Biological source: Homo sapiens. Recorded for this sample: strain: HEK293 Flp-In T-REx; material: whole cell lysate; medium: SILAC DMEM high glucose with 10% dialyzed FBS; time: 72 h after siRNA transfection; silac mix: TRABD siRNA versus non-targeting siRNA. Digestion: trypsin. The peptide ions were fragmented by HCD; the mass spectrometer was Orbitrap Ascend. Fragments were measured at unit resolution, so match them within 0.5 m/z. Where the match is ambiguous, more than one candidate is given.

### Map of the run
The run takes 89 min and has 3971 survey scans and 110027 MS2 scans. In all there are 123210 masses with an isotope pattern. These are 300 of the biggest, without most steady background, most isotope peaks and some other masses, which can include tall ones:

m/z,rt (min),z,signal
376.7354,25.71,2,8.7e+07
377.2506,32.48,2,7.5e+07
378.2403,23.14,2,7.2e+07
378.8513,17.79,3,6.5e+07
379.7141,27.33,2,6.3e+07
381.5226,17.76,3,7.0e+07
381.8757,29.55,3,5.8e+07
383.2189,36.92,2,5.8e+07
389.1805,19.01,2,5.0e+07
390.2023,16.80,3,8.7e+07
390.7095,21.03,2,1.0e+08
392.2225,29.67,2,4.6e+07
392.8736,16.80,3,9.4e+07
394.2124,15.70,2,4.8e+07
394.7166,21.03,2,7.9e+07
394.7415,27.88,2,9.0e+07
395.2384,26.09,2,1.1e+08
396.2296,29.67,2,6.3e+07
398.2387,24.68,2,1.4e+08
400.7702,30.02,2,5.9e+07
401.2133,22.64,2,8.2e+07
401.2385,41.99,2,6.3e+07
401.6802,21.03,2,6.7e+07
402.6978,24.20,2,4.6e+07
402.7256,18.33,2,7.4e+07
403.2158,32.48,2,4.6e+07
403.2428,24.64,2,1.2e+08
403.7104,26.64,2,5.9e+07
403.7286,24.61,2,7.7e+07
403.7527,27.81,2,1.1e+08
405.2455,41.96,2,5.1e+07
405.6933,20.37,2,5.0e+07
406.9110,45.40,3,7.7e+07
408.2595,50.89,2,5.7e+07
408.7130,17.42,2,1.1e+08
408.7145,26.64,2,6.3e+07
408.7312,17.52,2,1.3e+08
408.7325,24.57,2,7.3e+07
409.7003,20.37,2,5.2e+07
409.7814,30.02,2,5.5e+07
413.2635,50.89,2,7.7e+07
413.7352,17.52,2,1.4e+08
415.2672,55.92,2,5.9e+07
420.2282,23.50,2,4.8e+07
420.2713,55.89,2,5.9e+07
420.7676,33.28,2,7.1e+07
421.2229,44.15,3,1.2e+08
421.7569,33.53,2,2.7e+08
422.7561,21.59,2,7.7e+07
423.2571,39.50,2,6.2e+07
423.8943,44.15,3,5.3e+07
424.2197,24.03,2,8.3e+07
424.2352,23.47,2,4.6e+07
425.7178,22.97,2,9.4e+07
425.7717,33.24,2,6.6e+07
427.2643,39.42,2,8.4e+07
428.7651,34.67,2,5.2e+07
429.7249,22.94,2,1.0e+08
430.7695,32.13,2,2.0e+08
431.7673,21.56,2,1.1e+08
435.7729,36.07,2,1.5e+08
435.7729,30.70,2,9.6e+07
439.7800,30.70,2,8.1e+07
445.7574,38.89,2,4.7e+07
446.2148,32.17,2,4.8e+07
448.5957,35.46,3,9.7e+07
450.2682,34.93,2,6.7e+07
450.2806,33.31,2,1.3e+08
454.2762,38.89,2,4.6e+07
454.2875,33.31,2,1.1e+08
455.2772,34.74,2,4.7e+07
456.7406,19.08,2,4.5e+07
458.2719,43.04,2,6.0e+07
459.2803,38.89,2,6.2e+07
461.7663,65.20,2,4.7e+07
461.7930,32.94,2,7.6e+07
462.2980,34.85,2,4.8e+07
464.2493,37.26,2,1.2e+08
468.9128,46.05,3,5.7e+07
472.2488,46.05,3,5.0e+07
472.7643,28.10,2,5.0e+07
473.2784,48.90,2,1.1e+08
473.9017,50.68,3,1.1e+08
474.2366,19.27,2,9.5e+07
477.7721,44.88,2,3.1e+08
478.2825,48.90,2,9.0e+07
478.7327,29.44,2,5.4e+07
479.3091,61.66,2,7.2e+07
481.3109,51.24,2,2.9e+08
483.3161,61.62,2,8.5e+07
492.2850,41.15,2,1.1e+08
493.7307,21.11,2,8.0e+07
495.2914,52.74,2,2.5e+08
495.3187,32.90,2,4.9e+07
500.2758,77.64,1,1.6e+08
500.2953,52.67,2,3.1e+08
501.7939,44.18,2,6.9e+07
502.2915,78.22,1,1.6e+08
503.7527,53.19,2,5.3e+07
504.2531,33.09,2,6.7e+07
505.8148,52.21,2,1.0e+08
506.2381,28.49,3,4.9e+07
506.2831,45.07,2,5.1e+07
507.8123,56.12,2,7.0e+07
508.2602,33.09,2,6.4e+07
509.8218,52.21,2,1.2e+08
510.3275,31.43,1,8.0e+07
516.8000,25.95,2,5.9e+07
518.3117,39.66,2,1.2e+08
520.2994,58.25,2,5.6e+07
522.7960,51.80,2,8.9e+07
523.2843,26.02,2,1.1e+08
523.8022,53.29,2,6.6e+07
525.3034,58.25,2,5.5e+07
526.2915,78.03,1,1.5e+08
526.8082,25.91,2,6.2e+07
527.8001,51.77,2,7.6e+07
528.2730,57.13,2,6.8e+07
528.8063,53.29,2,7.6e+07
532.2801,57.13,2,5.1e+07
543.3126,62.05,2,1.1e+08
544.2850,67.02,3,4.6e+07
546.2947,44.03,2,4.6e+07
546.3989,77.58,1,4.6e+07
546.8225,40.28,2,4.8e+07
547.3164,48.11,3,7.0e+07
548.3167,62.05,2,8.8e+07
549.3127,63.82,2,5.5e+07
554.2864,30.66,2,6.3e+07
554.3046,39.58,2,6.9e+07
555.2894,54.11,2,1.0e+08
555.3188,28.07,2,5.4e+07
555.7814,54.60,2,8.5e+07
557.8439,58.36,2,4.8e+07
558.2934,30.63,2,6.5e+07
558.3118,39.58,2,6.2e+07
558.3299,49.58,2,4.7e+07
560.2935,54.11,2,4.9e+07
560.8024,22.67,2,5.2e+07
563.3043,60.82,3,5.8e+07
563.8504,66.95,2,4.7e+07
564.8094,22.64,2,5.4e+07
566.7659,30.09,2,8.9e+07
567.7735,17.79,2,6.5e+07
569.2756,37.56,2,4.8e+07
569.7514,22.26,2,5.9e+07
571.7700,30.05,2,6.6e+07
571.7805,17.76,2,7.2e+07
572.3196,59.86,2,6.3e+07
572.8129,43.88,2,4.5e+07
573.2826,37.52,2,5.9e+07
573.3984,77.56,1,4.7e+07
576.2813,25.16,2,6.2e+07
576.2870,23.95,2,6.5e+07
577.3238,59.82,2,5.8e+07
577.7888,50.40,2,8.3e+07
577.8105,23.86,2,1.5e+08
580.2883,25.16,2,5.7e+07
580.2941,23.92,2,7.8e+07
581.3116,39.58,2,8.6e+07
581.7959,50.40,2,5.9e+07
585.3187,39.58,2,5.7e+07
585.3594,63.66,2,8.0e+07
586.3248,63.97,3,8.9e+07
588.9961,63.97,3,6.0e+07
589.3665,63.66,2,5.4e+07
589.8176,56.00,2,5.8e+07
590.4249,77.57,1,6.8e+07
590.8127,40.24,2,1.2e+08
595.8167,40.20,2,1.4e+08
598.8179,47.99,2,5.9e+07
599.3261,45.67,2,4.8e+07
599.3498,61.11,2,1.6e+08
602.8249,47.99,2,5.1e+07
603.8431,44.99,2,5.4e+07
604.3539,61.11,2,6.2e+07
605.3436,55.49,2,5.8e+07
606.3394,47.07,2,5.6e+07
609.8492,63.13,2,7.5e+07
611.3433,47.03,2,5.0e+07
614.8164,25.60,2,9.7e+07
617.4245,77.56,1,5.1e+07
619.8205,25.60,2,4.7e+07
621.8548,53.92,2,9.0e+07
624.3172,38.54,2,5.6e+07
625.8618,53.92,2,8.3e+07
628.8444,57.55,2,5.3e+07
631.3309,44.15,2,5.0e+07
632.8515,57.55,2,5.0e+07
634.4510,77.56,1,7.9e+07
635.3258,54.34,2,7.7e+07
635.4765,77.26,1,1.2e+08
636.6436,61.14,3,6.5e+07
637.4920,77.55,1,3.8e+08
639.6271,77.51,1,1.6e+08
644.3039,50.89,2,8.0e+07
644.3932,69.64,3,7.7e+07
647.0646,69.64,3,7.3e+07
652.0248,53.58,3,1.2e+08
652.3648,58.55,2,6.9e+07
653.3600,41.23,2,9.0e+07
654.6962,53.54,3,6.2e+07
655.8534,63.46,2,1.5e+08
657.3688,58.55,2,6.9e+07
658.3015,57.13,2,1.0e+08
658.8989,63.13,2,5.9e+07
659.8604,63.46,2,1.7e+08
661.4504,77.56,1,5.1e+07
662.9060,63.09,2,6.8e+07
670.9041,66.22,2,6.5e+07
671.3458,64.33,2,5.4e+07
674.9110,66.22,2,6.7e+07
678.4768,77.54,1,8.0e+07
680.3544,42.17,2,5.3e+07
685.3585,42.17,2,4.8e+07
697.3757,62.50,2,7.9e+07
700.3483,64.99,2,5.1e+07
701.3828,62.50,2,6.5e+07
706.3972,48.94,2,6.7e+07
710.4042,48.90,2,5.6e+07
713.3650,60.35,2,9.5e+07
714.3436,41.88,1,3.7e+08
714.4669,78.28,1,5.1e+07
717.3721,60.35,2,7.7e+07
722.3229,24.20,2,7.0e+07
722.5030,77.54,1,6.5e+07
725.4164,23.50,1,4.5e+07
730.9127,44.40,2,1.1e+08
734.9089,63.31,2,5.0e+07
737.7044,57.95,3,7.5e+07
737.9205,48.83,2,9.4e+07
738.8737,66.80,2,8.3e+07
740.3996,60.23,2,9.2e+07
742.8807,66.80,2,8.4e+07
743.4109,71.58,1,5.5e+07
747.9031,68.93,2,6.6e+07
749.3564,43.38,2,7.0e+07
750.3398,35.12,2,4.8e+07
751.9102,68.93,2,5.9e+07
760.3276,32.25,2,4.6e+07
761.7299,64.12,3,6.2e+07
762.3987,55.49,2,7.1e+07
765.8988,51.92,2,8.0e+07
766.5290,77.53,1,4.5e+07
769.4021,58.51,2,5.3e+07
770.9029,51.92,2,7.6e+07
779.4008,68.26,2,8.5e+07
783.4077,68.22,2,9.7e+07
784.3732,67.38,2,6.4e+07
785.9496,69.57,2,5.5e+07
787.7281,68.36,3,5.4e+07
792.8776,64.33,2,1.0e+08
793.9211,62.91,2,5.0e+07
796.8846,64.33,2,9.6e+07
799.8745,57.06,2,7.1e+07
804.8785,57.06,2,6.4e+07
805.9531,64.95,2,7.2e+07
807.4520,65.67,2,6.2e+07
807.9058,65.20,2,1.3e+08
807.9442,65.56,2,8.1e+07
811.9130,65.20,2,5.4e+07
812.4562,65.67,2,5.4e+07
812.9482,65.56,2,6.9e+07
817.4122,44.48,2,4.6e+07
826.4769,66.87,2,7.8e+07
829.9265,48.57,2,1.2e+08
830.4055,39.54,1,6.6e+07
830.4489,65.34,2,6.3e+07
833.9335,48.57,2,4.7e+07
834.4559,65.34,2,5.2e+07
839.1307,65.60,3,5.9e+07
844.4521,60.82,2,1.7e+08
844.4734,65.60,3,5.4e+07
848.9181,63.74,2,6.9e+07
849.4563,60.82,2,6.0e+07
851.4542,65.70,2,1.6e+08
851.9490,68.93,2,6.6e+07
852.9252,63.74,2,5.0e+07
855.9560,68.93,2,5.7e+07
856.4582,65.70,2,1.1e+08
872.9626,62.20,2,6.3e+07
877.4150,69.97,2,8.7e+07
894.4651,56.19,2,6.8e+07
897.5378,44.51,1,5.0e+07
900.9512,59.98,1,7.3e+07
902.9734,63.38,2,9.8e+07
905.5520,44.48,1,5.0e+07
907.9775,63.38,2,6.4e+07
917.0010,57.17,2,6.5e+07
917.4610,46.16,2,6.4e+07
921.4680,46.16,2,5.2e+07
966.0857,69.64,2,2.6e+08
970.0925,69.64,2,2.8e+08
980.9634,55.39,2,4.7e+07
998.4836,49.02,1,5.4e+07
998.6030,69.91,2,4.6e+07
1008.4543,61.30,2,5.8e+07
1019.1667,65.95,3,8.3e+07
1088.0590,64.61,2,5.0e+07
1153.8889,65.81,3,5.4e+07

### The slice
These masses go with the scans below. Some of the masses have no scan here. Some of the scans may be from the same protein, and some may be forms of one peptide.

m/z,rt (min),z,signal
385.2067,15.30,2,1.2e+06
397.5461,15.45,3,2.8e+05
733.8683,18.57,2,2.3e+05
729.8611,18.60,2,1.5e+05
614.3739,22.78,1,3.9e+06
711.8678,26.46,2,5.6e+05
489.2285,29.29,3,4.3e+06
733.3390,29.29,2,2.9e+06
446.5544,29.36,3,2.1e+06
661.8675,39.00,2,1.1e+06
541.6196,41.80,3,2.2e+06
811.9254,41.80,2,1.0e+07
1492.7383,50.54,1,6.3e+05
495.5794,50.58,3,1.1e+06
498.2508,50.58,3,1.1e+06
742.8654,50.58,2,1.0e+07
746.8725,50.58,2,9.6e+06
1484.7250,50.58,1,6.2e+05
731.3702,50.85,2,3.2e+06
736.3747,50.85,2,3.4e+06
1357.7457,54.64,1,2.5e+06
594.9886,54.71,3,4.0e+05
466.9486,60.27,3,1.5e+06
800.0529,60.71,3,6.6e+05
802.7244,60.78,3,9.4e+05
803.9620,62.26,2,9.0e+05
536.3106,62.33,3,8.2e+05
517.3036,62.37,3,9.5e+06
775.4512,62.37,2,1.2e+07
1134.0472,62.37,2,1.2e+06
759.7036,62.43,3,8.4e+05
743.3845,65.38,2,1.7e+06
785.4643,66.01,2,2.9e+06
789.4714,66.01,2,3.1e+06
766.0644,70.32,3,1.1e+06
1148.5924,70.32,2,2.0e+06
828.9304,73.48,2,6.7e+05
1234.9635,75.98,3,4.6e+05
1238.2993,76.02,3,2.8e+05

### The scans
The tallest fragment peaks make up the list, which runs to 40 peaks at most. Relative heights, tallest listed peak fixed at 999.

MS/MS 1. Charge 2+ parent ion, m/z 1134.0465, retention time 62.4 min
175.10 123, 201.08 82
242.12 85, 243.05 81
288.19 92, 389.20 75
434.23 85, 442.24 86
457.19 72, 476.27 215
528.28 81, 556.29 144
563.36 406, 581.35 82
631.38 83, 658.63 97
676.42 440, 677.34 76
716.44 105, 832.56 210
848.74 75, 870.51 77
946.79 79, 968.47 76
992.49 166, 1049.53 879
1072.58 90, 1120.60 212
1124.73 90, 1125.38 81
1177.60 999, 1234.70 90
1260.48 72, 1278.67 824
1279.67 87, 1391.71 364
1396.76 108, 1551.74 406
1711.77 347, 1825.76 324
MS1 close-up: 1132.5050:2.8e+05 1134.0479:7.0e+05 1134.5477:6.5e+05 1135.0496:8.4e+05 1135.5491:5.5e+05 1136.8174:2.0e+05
Top hit: LSLQNC(+57.02)C(+57.02)LTGAGC(+57.02)GVLSSTLR (0.99)
From: Ribonuclease inhibitor (RNH1, P13489)
Peak identities:
175.10 → y1
201.08 → b2
288.19 → y2
389.20 → y3
442.24 → b4
476.27 → y4
528.28 → a5
556.29 → b5
563.36 → y5
676.42 → y6
677.34 → y6 M+1
716.44 → b6
832.56 → y8
968.47 → y18-H2O^2+
992.49 → y9
1049.53 → y10
1072.58 → b9-H2O
1120.60 → y11
1124.73 → precursor-H2O^2+
1177.60 → y12
1260.48 → y13-H2O
1278.67 → y13
1279.67 → y13 M+1
1391.71 → y14
1551.74 → y15
1711.77 → y16
1825.76 → y17

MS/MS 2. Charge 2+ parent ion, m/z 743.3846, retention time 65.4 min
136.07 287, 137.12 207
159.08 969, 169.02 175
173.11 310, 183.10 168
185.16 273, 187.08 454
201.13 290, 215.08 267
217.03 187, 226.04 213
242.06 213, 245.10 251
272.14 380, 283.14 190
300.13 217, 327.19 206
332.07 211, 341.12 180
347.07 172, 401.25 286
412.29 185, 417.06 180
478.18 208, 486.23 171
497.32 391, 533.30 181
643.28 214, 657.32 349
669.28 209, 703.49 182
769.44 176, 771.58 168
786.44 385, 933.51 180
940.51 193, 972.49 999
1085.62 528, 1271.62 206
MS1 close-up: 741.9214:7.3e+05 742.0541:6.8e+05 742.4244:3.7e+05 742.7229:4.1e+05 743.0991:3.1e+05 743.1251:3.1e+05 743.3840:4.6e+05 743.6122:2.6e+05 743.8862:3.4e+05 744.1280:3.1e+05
Top hit: TLWIWEC(+57.02)GITAK(+8.01) (0.99)
From: Ribonuclease inhibitor (RNH1, P13489)
Peak identities:
159.08 → W immonium
187.08 → a2
215.08 → b2
226.04 → y2
327.19 → y3
401.25 → b3
486.23 → a4
497.32 → y5
657.32 → y6
769.44 → y7-NH3
786.44 → y7
972.49 → y8
1085.62 → y9
1271.62 → y10

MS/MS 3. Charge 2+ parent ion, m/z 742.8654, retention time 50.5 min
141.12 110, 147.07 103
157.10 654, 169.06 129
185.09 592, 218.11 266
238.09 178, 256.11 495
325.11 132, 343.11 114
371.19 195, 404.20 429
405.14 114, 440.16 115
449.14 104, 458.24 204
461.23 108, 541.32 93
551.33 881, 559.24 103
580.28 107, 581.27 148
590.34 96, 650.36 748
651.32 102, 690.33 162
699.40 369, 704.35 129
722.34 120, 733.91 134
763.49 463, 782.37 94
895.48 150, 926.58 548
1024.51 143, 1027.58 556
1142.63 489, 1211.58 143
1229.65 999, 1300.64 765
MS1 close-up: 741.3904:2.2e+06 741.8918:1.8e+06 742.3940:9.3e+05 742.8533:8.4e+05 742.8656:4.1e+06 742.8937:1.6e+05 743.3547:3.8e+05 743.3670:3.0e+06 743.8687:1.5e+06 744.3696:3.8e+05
Top hit: SPASDTYIVFGEAK (0.99)
From: Nascent polypeptide-associated complex subunit alpha (NACA, Q13765)
Peak identities:
147.07 → y1
157.10 → a2
185.09 → b2
218.11 → y2
238.09 → b3-H2O
256.11 → b3
325.11 → b4-H2O
343.11 → b4
404.20 → y4
405.14 → y4 M+1
440.16 → b5-H2O
458.24 → b5
541.32 → b6-H2O
551.33 → y5
559.24 → b6
650.36 → y6
651.32 → y6 M+1
690.33 → y13-H2O^2+
699.40 → y13^2+
704.35 → b7-H2O
722.34 → b7
733.91 → precursor-H2O^2+
763.49 → y7
926.58 → y8
1027.58 → y9
1142.63 → y10
1211.58 → y11-H2O
1229.65 → y11
1300.64 → y12

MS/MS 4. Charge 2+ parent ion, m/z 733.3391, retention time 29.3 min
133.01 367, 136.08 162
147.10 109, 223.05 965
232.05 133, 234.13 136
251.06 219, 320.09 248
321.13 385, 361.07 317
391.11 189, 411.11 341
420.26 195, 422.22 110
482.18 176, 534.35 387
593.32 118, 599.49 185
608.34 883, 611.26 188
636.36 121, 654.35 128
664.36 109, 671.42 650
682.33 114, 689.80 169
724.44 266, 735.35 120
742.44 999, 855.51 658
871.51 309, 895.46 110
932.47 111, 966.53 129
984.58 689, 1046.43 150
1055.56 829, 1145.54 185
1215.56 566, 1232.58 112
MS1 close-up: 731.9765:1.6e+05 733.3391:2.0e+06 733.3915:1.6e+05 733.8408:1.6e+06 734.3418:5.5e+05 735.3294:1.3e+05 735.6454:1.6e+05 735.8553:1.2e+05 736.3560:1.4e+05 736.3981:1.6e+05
Top hit: SYC(+57.02)AEIAHNVSSK (0.99)
From: Large ribosomal subunit protein eL32 (RPL32, P62910)
Peak identities:
136.08 → Y immonium
147.10 → y1
223.05 → a2
234.13 → y2
251.06 → b2
321.13 → y3
411.11 → b3
420.26 → y4
482.18 → b4
534.35 → y5
593.32 → b5-H2O
599.49 → y11-H2O^2+
608.34 → y11^2+
611.26 → b5
654.35 → y6-NH3
671.42 → y6
689.80 → y12^2+
742.44 → y7
855.51 → y8
932.47 → b8
966.53 → y9-H2O
984.58 → y9
1046.43 → b9
1055.56 → y10
1145.54 → b10
1215.56 → y11
1232.58 → b11

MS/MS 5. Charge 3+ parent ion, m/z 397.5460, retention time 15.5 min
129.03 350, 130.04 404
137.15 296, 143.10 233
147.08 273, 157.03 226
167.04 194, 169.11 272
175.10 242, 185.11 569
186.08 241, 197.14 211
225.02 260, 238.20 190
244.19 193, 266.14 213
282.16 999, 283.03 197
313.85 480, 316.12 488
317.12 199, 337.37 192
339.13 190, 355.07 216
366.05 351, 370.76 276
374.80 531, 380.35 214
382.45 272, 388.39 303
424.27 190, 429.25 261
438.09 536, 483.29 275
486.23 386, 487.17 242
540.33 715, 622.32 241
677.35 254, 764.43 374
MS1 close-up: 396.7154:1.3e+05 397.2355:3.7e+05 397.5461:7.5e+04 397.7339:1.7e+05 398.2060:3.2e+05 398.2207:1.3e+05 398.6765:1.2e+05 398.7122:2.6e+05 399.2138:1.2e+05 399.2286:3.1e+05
Top hit: GQLQSHGVQAR(+10.01) (0.99)
From: RNA-binding protein 10 (RBM10, P98175)
Peak identities:
169.11 → b2-NH3
185.11 → y1
238.20 → y2-H2O
282.16 → b3-NH3
339.13 → y6^2+
483.29 → y4
540.33 → y5
677.35 → y6
764.43 → y7

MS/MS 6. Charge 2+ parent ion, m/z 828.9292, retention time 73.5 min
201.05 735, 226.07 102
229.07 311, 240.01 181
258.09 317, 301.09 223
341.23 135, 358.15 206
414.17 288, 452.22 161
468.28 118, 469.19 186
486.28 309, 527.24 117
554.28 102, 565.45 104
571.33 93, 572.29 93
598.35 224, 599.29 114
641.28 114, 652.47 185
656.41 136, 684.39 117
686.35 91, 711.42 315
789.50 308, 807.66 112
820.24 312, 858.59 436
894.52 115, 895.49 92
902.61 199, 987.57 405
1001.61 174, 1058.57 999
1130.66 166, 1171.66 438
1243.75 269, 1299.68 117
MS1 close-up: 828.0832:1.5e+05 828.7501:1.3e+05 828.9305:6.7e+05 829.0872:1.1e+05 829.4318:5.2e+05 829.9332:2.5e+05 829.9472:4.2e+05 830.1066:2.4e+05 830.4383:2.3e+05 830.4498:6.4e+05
Top hit: DIEQIAEFLEQSVK(+8.01) (0.99)
From: DNA ligase 1 (LIG1, P18858)
Peak identities:
201.05 → a2
229.07 → b2
341.23 → y3
358.15 → b3
452.22 → y4-NH3
468.28 → b4-H2O
469.19 → b4-NH3
486.28 → b4
571.33 → a5
598.35 → y5
599.29 → b5
652.47 → b6-H2O
711.42 → y6
820.24 → precursor-H2O^2+
858.59 → y7
987.57 → y8
1058.57 → y9
1171.66 → y10
1299.68 → y11

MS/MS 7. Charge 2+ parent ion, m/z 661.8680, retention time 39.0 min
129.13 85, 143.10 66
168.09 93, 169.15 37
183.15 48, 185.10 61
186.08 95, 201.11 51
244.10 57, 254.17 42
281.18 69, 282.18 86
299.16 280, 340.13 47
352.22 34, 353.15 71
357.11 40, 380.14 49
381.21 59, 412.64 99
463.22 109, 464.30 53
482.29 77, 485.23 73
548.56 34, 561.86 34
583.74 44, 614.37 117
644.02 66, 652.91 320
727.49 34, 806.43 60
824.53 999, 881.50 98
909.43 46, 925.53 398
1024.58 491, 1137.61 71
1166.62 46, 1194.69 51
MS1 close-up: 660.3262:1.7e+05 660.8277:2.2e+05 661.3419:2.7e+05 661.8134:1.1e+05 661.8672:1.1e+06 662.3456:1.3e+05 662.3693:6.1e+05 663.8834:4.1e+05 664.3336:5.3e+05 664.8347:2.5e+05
Top hit: QGIVTPIEAQTR(+10.01) (0.99)
From: RNA-binding protein 10 (RBM10, P98175)
Peak identities:
168.09 → b2-H2O or y1-NH3
185.10 → y1
186.08 → b2
281.18 → b3-H2O
282.18 → b3-NH3
299.16 → b3
380.14 → b4-H2O
381.21 → b4-NH3
412.64 → y7^2+
463.22 → y8^2+
482.29 → b5-NH3
485.23 → y4
614.37 → y5
652.91 → precursor-H2O^2+
727.49 → y6
806.43 → y7-H2O
824.53 → y7
881.50 → a9
909.43 → b9
925.53 → y8
1024.58 → y9
1137.61 → y10
1194.69 → y11

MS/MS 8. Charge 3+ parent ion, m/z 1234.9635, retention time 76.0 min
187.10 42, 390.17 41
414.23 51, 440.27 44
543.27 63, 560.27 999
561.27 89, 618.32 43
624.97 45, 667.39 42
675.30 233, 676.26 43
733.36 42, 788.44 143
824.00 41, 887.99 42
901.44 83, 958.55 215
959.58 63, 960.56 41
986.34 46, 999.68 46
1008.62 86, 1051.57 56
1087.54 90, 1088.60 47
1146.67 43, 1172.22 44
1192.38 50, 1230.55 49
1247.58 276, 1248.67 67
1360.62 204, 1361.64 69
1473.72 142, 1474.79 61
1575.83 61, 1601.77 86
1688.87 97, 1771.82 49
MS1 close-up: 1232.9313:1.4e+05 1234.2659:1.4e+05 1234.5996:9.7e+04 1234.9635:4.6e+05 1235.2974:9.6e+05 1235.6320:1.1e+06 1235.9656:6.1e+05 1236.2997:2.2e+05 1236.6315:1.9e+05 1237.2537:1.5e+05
Top hit: TLPTLQELHLSDNLLGDAGLQLLC(+57.02)EGLLDPQC(+57.02)R (0.90)
From: Ribonuclease inhibitor (RNH1, P13489)
Peak identities:
187.10 → a2
543.27 → y4-NH3
560.27 → y4
561.27 → y4 M+1
675.30 → y5
676.26 → y5 M+1
788.44 → y6 or b14^2+
901.44 → y7
958.55 → y8
959.58 → y8 M+1
1051.57 → b20^2+
1087.54 → y9
1088.60 → y9 M+1
1146.67 → b10
1172.22 → b22^2+
1230.55 → y10-NH3
1247.58 → y10
1248.67 → y10 M+1
1360.62 → y11
1361.64 → y11 M+1
1473.72 → y12
1474.79 → y12 M+1
1575.83 → b14
1601.77 → y13
1688.87 → b15
1771.82 → y15

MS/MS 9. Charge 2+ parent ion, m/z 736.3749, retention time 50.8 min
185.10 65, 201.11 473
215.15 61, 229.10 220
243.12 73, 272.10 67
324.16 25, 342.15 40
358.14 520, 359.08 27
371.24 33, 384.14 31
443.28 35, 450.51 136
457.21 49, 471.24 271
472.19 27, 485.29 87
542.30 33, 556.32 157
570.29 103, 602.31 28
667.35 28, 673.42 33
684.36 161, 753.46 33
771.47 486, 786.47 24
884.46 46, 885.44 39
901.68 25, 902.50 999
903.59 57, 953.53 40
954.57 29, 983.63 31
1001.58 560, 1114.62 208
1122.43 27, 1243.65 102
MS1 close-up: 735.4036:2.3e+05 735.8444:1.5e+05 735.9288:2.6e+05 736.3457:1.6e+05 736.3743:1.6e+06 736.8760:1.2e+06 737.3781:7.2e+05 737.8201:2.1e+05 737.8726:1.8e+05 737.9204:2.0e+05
Top hit: DIELVMSQANVSR(+10.01) (0.99)
From: Nascent polypeptide-associated complex subunit alpha (NACA, Q13765)
Peak identities:
185.10 → y1
201.11 → a2
229.10 → b2
272.10 → y2
358.14 → b3
359.08 → b3 M+1
371.24 → y3
443.28 → a4
471.24 → b4
472.19 → b4 M+1
485.29 → y4
542.30 → a5
556.32 → y5
570.29 → b5
667.35 → y6-NH3
673.42 → a6
684.36 → y6
753.46 → y7-H2O
771.47 → y7
884.46 → y8-H2O
902.50 → y8
903.59 → y8 M+1
983.63 → y9-H2O
1001.58 → y9
1114.62 → y10
1243.65 → y11

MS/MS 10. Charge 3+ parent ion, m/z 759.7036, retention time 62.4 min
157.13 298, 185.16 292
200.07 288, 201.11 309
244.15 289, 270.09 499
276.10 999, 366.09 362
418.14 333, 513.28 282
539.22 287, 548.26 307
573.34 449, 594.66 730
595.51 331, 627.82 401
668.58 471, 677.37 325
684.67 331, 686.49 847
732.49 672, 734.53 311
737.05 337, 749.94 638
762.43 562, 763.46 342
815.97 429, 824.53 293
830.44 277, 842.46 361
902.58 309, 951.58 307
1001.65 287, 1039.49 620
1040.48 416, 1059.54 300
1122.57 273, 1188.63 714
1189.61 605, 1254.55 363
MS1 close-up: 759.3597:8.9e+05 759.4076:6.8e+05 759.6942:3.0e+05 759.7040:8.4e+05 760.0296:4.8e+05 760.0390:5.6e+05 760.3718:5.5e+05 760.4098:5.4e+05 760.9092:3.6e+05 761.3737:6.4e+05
Relative to scan 1, the neutral mass is about 10.01 Da heavier. Shared peaks include that scan's b2. Shifted by that mass: that scan's y1 to 185.16, y5 to 573.34, y6 to 686.49, y8 to 842.46, y10 to 1059.54.
Top hit: LSLQNC(+57.02)C(+57.02)LTGAGC(+57.02)GVLSSTLR(+10.01) (0.90)
From: Ribonuclease inhibitor (RNH1, P13489)
Peak identities:
185.16 → y1
200.07 → y3^2+
201.11 → b2
244.15 → y4^2+
539.22 → b5-NH3
573.34 → y5
594.66 → y12^2+
686.49 → y6
824.53 → y8-H2O
842.46 → y8
1039.49 → y19^2+
1059.54 → y10

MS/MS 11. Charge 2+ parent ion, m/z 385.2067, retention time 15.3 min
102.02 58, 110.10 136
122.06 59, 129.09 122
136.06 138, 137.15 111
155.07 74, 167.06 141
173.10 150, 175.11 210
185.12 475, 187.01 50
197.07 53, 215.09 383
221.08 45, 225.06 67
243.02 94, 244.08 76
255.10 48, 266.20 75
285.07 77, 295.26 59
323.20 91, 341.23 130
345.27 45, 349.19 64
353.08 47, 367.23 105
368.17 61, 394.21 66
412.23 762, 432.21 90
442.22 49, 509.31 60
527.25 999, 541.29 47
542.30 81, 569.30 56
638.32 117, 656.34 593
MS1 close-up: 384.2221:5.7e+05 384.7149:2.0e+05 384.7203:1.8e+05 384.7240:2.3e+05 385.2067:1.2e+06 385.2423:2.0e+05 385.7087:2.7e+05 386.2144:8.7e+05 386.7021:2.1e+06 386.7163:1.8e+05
Top hit: LEDAGVR(+10.01) (0.99)
From: Ribonuclease inhibitor (RNH1, P13489)
Peak identities:
167.06 → y1-H2O
185.12 → y1
215.09 → a2
225.06 → b2-H2O
243.02 → b2
266.20 → y2-H2O
323.20 → y3-H2O
341.23 → y3
394.21 → y4-H2O
412.23 → y4
509.31 → y5-H2O
527.25 → y5
638.32 → y6-H2O
656.34 → y6

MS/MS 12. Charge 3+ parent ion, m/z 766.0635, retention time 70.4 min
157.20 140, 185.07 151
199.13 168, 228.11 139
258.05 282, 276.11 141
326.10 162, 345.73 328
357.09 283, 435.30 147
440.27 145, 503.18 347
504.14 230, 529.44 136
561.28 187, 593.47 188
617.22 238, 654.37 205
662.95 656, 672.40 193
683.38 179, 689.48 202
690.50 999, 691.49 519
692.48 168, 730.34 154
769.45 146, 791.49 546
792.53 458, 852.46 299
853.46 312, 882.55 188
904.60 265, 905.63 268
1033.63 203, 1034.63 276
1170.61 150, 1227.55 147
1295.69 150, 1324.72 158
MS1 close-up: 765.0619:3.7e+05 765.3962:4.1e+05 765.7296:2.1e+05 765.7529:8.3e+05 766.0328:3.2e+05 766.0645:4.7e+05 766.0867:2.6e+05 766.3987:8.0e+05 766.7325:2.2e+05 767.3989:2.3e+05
Top hit: LLC(+57.02)ETLLEPGC(+57.02)QLESLWVK(+8.01) (0.90)
From: Ribonuclease inhibitor (RNH1, P13489)
Peak identities:
199.13 → a2
440.27 → y3
617.22 → b5
662.95 → y11^2+
730.34 → b6
769.45 → y6
882.55 → y7
1170.61 → y9
1227.55 → y10
1324.72 → y11

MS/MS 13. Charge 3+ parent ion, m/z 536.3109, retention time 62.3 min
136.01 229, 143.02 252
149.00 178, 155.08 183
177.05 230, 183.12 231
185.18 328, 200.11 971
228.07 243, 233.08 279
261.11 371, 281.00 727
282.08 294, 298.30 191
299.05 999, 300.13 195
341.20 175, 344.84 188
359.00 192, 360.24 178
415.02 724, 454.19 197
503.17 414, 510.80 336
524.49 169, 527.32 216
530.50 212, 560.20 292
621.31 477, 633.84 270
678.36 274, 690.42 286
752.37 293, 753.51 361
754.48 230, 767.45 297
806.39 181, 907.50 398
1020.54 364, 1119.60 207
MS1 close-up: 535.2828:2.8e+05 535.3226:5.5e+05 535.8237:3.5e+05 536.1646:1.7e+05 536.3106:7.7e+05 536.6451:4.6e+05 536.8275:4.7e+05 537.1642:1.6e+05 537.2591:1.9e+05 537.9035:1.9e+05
Top hit: NILFVITK(+57.02)PDVYK (0.65); else NILFVITKPD(+57.02)VYK (0.05)
The site of the modification is ambiguous.
From: Nascent polypeptide-associated complex subunit alpha (NACA, Q13765) (or a close relative), if the peptide is right
Peak identities (best match):
136.01 → Y immonium
200.11 → a2
228.07 → b2
341.20 → b3
454.19 → y7^2+
510.80 → y8^2+
524.49 → y4
530.50 → precursor-H2O^3+
560.20 → y9^2+
621.31 → y5
633.84 → y10^2+
690.42 → y11^2+
806.39 → y6
907.50 → y7
1020.54 → y8
1119.60 → y9

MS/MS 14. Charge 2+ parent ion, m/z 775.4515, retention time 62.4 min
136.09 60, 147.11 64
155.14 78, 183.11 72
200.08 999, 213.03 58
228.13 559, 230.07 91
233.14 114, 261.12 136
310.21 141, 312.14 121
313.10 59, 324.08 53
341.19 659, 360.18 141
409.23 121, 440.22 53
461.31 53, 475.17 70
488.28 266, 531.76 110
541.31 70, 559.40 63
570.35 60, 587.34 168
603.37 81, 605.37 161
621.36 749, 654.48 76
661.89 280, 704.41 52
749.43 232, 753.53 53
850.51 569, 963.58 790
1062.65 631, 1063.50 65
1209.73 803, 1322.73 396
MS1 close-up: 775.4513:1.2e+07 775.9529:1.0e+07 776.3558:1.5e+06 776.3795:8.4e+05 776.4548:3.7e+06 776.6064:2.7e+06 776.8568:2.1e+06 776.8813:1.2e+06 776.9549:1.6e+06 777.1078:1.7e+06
Top hit: NILFVITKPDVYK (0.99)
From: Nascent polypeptide-associated complex subunit alpha (NACA, Q13765) (or a close relative)
Peak identities:
136.09 → Y immonium
147.11 → y1
200.08 → a2
228.13 → b2
310.21 → y2
324.08 → b3-NH3
341.19 → b3
409.23 → y3
488.28 → b4
531.76 → y9^2+
559.40 → a5
570.35 → b5-NH3
587.34 → b5
603.37 → y5-H2O
605.37 → y10^2+
621.36 → y5
661.89 → y11^2+
749.43 → y6
850.51 → y7
963.58 → y8
1062.65 → y9
1063.50 → y9 M+1
1209.73 → y10
1322.73 → y11

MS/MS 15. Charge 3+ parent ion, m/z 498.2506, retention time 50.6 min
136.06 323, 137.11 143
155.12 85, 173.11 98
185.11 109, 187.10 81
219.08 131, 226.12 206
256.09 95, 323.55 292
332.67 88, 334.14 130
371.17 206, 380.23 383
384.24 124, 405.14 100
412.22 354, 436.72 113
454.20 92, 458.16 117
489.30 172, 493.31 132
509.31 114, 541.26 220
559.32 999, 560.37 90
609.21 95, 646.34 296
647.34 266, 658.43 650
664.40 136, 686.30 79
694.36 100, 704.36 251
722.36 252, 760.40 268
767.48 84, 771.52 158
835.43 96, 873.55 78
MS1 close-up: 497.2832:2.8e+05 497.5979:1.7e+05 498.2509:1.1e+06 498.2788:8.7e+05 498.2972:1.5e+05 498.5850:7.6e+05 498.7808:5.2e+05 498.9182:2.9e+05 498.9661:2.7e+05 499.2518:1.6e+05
Relative to scan 3, this peptide measures about 8.01 Da heavier. The peaks in common include that scan's b2, b3, b5 and b7. Moved by the same mass: scan 3's y1 to 155.12, y2 to 226.12, y4 to 412.22, y5 to 559.32, y6 to 658.43.
Top hit: SPASDTYIVFGEAK(+8.01) (0.99)
From: Nascent polypeptide-associated complex subunit alpha (NACA, Q13765)
Peak identities:
136.06 → Y immonium
155.12 → y1
185.11 → b2
226.12 → y2
256.09 → b3
412.22 → y4
458.16 → b5
509.31 → y9-H2O^2+
541.26 → b6-H2O or b10^2+
559.32 → y5
560.37 → y5 M+1
658.43 → y6
694.36 → y13-H2O^2+ or a7
704.36 → b7-H2O
722.36 → b7
771.52 → y7
835.43 → b8

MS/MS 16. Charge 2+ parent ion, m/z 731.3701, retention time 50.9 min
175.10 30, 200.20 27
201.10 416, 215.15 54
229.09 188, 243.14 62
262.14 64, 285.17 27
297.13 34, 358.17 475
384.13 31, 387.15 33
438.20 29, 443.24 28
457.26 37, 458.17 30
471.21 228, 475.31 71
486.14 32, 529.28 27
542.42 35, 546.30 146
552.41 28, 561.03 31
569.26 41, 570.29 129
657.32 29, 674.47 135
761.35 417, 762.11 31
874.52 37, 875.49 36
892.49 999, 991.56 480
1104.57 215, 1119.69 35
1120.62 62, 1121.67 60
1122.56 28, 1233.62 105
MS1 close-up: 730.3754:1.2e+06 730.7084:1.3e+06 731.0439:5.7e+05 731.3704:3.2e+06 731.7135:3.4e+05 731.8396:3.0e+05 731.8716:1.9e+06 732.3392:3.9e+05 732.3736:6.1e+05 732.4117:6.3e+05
Against scan 9, the neutral mass is about 10.01 Da lighter. Shared peaks include scan 9's b2, b3, b4 and b5. Moved by the same mass: that scan's y1 to 175.10, y2 to 262.14, y4 to 475.31, y5 to 546.30, y6 to 674.47.
Top hit: DIELVMSQANVSR (0.99)
From: Nascent polypeptide-associated complex subunit alpha (NACA, Q13765)
Peak identities:
175.10 → y1
201.10 → a2
229.09 → b2
262.14 → y2
358.17 → b3
443.24 → a4
457.26 → y4-H2O
471.21 → b4
475.31 → y4
529.28 → y5-NH3
542.42 → a5
546.30 → y5
552.41 → b5-H2O
570.29 → b5
657.32 → y6-NH3
674.47 → y6
761.35 → y7
874.52 → y8-H2O
892.49 → y8
991.56 → y9
1104.57 → y10
1233.62 → y11

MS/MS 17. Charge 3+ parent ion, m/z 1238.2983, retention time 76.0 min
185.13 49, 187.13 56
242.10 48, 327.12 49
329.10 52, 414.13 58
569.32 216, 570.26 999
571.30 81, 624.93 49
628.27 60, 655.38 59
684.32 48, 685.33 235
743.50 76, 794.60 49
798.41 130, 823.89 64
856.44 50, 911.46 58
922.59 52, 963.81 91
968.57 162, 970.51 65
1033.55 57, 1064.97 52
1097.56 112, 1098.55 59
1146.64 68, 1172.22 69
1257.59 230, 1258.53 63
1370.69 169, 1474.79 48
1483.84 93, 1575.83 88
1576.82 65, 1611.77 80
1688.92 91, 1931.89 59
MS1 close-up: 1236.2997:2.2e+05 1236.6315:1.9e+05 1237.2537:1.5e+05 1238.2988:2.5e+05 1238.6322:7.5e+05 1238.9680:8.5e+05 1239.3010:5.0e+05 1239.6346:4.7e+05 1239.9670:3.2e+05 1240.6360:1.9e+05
Against scan 8, this peptide measures about 10.00 Da heavier. The peaks in common include scan 8's b10, b14, b15 and b22^2+. Moved by the same mass: scan 8's y4 to 570.26, y5 to 685.33, y7 to 911.46, y8 to 968.57, y9 to 1097.56.
Top hit: TLPTLQELHLSDNLLGDAGLQLLC(+57.02)EGLLDPQC(+57.02)R(+10.01) (0.99)
From: Ribonuclease inhibitor (RNH1, P13489)
Peak identities:
185.13 → y1
187.13 → a2
327.12 → y2-H2O
570.26 → y4
571.30 → y4 M+1
685.33 → y5
798.41 → y6
911.46 → y7
968.57 → y8
1033.55 → b9
1097.56 → y9
1098.55 → y9 M+1
1146.64 → b10
1172.22 → b22^2+
1257.59 → y10
1258.53 → y10 M+1
1370.69 → y11
1483.84 → y12
1575.83 → b14
1576.82 → b14 M+1
1611.77 → y13
1688.92 → b15
1931.89 → b18

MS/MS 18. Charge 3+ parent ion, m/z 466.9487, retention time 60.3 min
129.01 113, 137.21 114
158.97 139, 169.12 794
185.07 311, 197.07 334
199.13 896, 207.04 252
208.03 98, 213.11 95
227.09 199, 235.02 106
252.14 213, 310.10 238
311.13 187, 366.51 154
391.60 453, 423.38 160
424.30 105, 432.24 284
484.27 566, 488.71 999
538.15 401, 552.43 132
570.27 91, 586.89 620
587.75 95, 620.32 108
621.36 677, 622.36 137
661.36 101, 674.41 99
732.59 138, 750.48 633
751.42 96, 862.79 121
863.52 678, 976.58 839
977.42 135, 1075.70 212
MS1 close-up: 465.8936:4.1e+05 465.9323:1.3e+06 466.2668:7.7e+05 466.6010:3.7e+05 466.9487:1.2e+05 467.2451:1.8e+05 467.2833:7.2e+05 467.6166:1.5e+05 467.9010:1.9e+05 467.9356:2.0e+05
Top hit: IIPVLLEHGLER(+10.01) (0.99)
From: DNA ligase 1 (LIG1, P18858)
Peak identities:
185.07 → y1
199.13 → a2
227.09 → b2
391.60 → y10^3+
423.38 → b4 or y7-H2O^2+
432.24 → y7^2+
484.27 → y4
488.71 → y8^2+
538.15 → y9^2+
586.89 → y10^2+
621.36 → y5
622.36 → y5 M+1
750.48 → y6
751.42 → y6 M+1
863.52 → y7
976.58 → y8
977.42 → y8 M+1
1075.70 → y9

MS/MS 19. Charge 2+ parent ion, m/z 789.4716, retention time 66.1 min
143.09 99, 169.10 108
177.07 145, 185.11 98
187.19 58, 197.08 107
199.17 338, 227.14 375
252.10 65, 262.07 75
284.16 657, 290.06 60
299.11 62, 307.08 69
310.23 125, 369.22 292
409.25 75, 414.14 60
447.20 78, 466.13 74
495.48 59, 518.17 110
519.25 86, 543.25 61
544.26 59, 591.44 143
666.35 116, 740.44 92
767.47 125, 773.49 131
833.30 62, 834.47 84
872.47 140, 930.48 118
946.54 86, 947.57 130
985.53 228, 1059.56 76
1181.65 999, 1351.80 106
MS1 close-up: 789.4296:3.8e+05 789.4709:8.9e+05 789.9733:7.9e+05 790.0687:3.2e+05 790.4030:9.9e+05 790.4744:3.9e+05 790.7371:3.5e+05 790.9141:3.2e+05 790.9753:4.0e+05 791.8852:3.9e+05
Top hit: ILGIPVIVTEQYPK(+8.01) (0.99)
From: Isochorismatase domain-containing protein 1 (ISOC1, Q96CN7)
Peak identities:
199.17 → a2
227.14 → b2
252.10 → y2
284.16 → b3
369.22 → a4
543.25 → y4
591.44 → y10^2+
773.49 → y6
872.47 → y7
985.53 → y8
1181.65 → y10
1351.80 → y12

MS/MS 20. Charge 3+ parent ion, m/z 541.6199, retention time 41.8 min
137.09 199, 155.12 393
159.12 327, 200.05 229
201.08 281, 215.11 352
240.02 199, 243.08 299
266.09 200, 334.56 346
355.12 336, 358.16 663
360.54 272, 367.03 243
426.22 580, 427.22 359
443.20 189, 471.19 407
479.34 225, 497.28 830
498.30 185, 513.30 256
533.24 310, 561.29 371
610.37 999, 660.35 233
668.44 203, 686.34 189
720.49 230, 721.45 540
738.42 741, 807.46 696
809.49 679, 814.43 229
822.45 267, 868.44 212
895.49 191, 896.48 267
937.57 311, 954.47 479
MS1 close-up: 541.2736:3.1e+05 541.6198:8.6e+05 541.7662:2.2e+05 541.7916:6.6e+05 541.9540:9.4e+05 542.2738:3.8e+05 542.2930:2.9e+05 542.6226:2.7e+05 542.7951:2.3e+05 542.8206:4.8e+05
Top hit: IEDLSQQAQLAAAEK(+8.01) (0.99)
From: Nascent polypeptide-associated complex subunit alpha (NACA, Q13765)
Peak identities:
137.09 → y1-H2O
155.12 → y1
215.11 → a2
243.08 → b2
266.09 → y2-H2O
355.12 → y3
358.16 → b3
426.22 → y4
443.20 → b8^2+ or a4
471.19 → b4
479.34 → y5-H2O
497.28 → y5
498.30 → y5 M+1
533.24 → y10^2+
610.37 → y6
686.34 → b6
738.42 → y7
809.49 → y8
814.43 → b7
868.44 → b8-NH3
937.57 → y9

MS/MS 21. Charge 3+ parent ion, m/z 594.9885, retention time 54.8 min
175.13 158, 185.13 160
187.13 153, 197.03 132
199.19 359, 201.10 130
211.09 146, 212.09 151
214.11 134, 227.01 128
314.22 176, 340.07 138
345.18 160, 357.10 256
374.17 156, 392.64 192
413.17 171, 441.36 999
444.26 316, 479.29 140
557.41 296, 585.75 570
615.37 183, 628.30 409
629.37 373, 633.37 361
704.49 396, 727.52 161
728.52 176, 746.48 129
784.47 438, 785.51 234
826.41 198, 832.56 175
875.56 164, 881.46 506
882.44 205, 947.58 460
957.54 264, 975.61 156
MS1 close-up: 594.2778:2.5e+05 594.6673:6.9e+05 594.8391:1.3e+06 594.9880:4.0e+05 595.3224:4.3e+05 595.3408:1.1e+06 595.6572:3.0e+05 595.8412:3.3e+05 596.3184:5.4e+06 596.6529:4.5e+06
Top hit: FK(+8.01)GQILMPNIGYGSNK(+8.01) (0.60)
From: Large ribosomal subunit protein eL32 (RPL32, P62910), if the peptide is right
Peak identities:
413.17 → y4
479.29 → y9^2+
615.37 → y6-H2O
633.37 → y6
746.48 → y7
826.41 → b7
957.54 → y9

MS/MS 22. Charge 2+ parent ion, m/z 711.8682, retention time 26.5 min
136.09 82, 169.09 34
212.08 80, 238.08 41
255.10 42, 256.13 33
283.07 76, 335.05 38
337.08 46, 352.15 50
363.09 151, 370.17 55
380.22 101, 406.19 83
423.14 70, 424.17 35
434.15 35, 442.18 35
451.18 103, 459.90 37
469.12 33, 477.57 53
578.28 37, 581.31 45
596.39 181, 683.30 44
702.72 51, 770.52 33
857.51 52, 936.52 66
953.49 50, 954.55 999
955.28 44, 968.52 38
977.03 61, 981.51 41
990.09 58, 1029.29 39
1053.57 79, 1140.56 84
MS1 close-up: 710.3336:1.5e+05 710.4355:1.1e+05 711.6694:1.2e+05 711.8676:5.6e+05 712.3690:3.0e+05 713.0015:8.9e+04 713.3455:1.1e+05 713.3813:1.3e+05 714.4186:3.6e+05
Top hit: GGPASVPSSSPGTSVK(+8.01) (0.99)
From: Cytoplasmic dynein 1 light intermediate chain 2 (DYNC1LI2, O43237)
Peak identities:
212.08 → b3
255.10 → a4
283.07 → b4
352.15 → b5-H2O
370.17 → b5
442.18 → y4
451.18 → b6-H2O
578.28 → y6-H2O
596.39 → y6
683.30 → y7
770.52 → y8
857.51 → y9
936.52 → y10-H2O
953.49 → a12
954.55 → y10
981.51 → b12
1053.57 → y11
1140.56 → y12

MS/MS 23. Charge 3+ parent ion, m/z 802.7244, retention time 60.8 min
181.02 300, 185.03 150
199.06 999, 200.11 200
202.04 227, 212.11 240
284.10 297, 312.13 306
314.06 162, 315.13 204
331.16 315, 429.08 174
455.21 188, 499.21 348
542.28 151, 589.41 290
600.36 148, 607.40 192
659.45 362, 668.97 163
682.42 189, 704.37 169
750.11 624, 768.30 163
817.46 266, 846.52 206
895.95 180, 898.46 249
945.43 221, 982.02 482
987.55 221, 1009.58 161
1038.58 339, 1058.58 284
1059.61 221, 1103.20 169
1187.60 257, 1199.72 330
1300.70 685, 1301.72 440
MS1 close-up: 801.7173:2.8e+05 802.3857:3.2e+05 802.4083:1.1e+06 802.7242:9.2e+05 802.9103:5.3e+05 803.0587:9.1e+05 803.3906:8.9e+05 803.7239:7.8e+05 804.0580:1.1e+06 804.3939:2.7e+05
Top hit: SNELGDVGVHC(+57.02)VLQGLQTPSC(+57.02)K(+8.01) (0.99)
From: Ribonuclease inhibitor (RNH1, P13489)
Peak identities:
185.03 → b2-NH3
202.04 → b2
314.06 → b3-NH3
315.13 → y2
331.16 → b3
499.21 → y4
600.36 → y5
768.30 → y13^2+
846.52 → y15^2+
895.95 → y16^2+
898.46 → y8
982.02 → y18^2+
1038.58 → y19^2+
1103.20 → y20^2+

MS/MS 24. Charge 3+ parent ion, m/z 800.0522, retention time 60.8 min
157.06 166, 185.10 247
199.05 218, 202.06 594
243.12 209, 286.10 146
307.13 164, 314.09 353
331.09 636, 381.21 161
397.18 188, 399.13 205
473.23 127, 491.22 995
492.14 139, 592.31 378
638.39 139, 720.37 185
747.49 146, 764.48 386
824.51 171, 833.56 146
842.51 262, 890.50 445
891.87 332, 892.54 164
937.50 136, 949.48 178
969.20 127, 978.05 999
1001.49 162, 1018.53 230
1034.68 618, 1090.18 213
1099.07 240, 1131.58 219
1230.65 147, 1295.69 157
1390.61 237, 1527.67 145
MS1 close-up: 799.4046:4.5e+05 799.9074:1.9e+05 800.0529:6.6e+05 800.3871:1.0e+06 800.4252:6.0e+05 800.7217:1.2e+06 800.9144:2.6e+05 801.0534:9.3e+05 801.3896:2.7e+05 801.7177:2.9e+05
Compared with scan 23, the neutral mass is about 8.02 Da lighter. Shared peaks include scan 23's b2 and b3. Moved by the same mass, divided by the ion's charge: scan 23's y2 to 307.13, y4 to 491.22, y5 to 592.31, y8 to 890.50, y13^2+ to 764.48.
Top hit: SNELGDVGVHC(+57.02)VLQGLQTPSC(+57.02)K (0.99)
From: Ribonuclease inhibitor (RNH1, P13489)
Peak identities:
185.10 → b2-NH3
202.06 → b2
307.13 → y2
314.09 → b3-NH3
331.09 → b3
473.23 → y4-H2O or a5
491.22 → y4
492.14 → y4 M+1
592.31 → y5
720.37 → y6
764.48 → y13^2+
833.56 → y7 or y15-H2O^2+
842.51 → y15^2+
890.50 → y8
891.87 → y16^2+
949.48 → y17^2+
969.20 → y18-H2O^2+
978.05 → y18^2+
1001.49 → y9-NH3
1018.53 → y9
1034.68 → y19^2+
1090.18 → y20-H2O^2+
1099.07 → y20^2+
1131.58 → y10
1230.65 → y11
1390.61 → y12
1527.67 → y13

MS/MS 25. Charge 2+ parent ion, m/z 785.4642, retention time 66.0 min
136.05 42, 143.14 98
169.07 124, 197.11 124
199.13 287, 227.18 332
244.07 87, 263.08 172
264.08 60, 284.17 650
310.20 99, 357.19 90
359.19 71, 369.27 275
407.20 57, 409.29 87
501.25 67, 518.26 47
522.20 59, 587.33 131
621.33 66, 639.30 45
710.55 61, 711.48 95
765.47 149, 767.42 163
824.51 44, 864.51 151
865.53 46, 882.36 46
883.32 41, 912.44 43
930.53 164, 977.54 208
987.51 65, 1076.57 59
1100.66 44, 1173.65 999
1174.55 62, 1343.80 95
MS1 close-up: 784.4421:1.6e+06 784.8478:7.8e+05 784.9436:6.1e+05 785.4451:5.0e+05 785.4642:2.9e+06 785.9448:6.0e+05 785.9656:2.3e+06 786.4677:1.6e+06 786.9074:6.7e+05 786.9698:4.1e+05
Compared with scan 19, this peptide measures about 8.01 Da lighter. The peaks in common include scan 19's b2 and b3. Shifted by that mass: that scan's y2 to 244.07, y6 to 765.47, y7 to 864.51, y8 to 977.54, y10 to 1173.65.
Top hit: ILGIPVIVTEQYPK (0.99)
From: Isochorismatase domain-containing protein 1 (ISOC1, Q96CN7)
Peak identities:
136.05 → Y immonium
199.13 → a2
227.18 → b2
244.07 → y2
284.17 → b3
369.27 → a4
407.20 → y3
518.26 → y4-NH3
587.33 → y10^2+
765.47 → y6
864.51 → y7
865.53 → y7 M+1
977.54 → y8
1076.57 → y9
1173.65 → y10
1174.55 → y10 M+1
1343.80 → y12

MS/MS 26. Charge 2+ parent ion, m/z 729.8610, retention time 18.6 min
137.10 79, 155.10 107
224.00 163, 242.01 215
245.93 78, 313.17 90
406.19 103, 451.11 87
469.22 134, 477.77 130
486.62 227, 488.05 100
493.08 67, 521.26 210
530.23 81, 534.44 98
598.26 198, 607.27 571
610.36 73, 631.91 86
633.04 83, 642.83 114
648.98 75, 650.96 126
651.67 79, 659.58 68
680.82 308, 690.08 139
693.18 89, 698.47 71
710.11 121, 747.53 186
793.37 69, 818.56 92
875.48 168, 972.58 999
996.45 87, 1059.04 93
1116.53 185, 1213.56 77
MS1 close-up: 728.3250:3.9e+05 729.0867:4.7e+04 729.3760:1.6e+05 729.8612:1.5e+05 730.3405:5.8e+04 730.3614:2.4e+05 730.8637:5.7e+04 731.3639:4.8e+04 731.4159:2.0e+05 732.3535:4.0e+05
Top hit: TGSPGSPGAGGVQSTAK (0.99)
From: Cytoplasmic dynein 1 light intermediate chain 2 (DYNC1LI2, O43237)
Peak identities:
245.93 → b3
406.19 → y4
469.22 → b6-H2O
477.77 → y11-H2O^2+
521.26 → y12-H2O^2+
530.23 → y12^2+
534.44 → y5
607.27 → y14^2+
650.96 → y15^2+
747.53 → y8
818.56 → y9
875.48 → y10
972.58 → y11
1116.53 → y13

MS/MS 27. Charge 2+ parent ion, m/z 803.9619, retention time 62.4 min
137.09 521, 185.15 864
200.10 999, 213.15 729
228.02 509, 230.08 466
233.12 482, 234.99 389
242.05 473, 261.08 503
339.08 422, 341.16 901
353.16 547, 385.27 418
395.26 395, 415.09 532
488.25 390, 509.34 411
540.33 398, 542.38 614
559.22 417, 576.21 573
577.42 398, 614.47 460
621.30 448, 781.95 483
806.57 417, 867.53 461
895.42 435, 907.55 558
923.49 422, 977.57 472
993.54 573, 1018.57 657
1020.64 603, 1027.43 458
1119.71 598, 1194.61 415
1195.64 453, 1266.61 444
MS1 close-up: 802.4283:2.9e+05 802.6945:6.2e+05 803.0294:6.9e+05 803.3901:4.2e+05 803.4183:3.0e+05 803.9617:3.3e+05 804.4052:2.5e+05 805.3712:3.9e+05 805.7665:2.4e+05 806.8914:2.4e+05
Against scan 14, the neutral mass is about 57.02 Da heavier. Shared peaks include that scan's b3, b4 and y5. Moved by the same mass: that scan's y6 to 806.57, y7 to 907.55, y8 to 1020.64, y9 to 1119.71, y10 to 1266.61.
Top hit: NILFVITK(+57.02)PDVYK (0.70)
From: Nascent polypeptide-associated complex subunit alpha (NACA, Q13765) (or a close relative), if the peptide is right
Peak identities:
200.10 → a2
341.16 → b3
488.25 → b4
621.30 → y5
806.57 → y6
907.55 → y7
1020.64 → y8
1119.71 → y9
1266.61 → y10

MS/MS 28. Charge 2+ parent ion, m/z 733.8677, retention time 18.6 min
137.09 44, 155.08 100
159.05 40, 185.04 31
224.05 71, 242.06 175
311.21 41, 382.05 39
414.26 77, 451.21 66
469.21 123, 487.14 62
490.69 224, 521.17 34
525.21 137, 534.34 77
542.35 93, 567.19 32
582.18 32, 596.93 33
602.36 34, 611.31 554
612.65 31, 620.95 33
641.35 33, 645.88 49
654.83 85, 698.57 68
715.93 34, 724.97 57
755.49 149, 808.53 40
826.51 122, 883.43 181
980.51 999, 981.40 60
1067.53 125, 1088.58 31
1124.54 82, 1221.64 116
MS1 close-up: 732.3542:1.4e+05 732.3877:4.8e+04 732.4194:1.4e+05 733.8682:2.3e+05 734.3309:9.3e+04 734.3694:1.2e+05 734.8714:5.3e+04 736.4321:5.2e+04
Compared with scan 26, the neutral mass is about 8.01 Da heavier. Moved by the same mass: scan 26's y4 to 414.26, y5 to 542.35, y8 to 755.49, y9 to 826.51, y10 to 883.43.
Top hit: TGSPGSPGAGGVQSTAK(+8.01) (0.99)
From: Cytoplasmic dynein 1 light intermediate chain 2 (DYNC1LI2, O43237)
Peak identities:
137.09 → y1-H2O
155.08 → y1
159.05 → b2
382.05 → b5-H2O
414.26 → y4
469.21 → b6-H2O
487.14 → b6
490.69 → y11^2+
525.21 → y5-NH3 or y12-H2O^2+
534.34 → y12^2+
542.35 → y5
602.36 → y14-H2O^2+
611.31 → y14^2+
645.88 → y15-H2O^2+
654.83 → y15^2+
698.57 → y7
724.97 → precursor-H2O^2+
755.49 → y8
808.53 → y9-H2O
826.51 → y9
883.43 → y10
980.51 → y11
981.40 → y11 M+1
1067.53 → y12
1124.54 → y13
1221.64 → y14

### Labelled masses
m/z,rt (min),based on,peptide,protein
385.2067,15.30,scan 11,LEDAGVR(+10.01),RNH1
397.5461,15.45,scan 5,GQLQSHGVQAR(+10.01),RBM10
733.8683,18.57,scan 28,TGSPGSPGAGGVQSTAK(+8.01),DYNC1LI2
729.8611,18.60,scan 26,TGSPGSPGAGGVQSTAK,DYNC1LI2
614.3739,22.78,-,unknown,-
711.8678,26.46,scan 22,GGPASVPSSSPGTSVK(+8.01),DYNC1LI2
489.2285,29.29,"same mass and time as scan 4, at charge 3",SYC(+57.02)AEIAHNVSSK,RPL32
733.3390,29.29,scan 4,SYC(+57.02)AEIAHNVSSK,RPL32
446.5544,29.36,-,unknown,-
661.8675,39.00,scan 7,QGIVTPIEAQTR(+10.01),RBM10
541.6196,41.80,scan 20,IEDLSQQAQLAAAEK(+8.01),NACA
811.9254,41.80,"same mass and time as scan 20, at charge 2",IEDLSQQAQLAAAEK(+8.01),NACA
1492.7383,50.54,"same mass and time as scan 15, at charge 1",SPASDTYIVFGEAK(+8.01),NACA
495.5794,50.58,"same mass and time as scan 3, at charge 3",SPASDTYIVFGEAK,NACA
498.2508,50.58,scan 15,SPASDTYIVFGEAK(+8.01),NACA
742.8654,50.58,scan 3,SPASDTYIVFGEAK,NACA
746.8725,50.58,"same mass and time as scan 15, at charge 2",SPASDTYIVFGEAK(+8.01),NACA
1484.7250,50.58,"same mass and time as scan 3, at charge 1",SPASDTYIVFGEAK,NACA
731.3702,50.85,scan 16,DIELVMSQANVSR,NACA
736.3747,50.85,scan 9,DIELVMSQANVSR(+10.01),NACA
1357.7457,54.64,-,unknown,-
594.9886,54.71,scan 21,FK(+8.01)GQILMPNIGYGSNK(+8.01) (uncertain),"RPL32, if the peptide is right"
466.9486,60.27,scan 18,IIPVLLEHGLER(+10.01),LIG1
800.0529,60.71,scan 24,SNELGDVGVHC(+57.02)VLQGLQTPSC(+57.02)K,RNH1
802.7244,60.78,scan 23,SNELGDVGVHC(+57.02)VLQGLQTPSC(+57.02)K(+8.01),RNH1
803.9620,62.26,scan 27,NILFVITK(+57.02)PDVYK (uncertain),"NACA (or a close relative), if the peptide is right"
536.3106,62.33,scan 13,NILFVITK(+57.02)PDVYK (uncertain),"NACA (or a close relative), if the peptide is right"
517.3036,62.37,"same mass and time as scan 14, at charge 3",NILFVITKPDVYK,NACA (or a close relative)
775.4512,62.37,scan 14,NILFVITKPDVYK,NACA (or a close relative)
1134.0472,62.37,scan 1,LSLQNC(+57.02)C(+57.02)LTGAGC(+57.02)GVLSSTLR,RNH1
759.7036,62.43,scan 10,LSLQNC(+57.02)C(+57.02)LTGAGC(+57.02)GVLSSTLR(+10.01),RNH1
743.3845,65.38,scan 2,TLWIWEC(+57.02)GITAK(+8.01),RNH1
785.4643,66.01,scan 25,ILGIPVIVTEQYPK,ISOC1
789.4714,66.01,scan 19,ILGIPVIVTEQYPK(+8.01),ISOC1
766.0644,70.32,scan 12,LLC(+57.02)ETLLEPGC(+57.02)QLESLWVK(+8.01),RNH1
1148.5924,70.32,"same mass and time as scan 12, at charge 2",LLC(+57.02)ETLLEPGC(+57.02)QLESLWVK(+8.01),RNH1
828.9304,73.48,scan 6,DIEQIAEFLEQSVK(+8.01),LIG1
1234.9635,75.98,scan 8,TLPTLQELHLSDNLLGDAGLQLLC(+57.02)EGLLDPQC(+57.02)R,RNH1
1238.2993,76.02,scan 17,TLPTLQELHLSDNLLGDAGLQLLC(+57.02)EGLLDPQC(+57.02)R(+10.01),RNH1

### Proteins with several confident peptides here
- Scans 1, 2, 8, 10, 11, 12, 17, 23 and 24: 6 peptides of Ribonuclease inhibitor (RNH1, P13489). These scans cover residues 65-86, 90-143, 260-271, 303-321 and 353-359 of its 461 residues.
- Scans 3, 9, 14, 15, 16 and 20: 4 peptides of Nascent polypeptide-associated complex subunit alpha (NACA, Q13765). These scans cover residues 101-142 and 180-192 of its 215 residues. 1 of the peptides could also come from a close relative. Scans 13 and 27 may belong here too.
- Scans 5 and 7: 2 peptides of RNA-binding protein 10 (RBM10, P98175). These scans cover residues 147-157 and 882-893 of its 930 residues.
- Scans 6 and 18: 2 peptides of DNA ligase 1 (LIG1, P18858). These scans cover residues 516-527 and 703-716 of its 919 residues.
- Scans 22, 26 and 28: 2 peptides of Cytoplasmic dynein 1 light intermediate chain 2 (DYNC1LI2, O43237). These scans cover residues 398-413 and 441-457 of its 492 residues.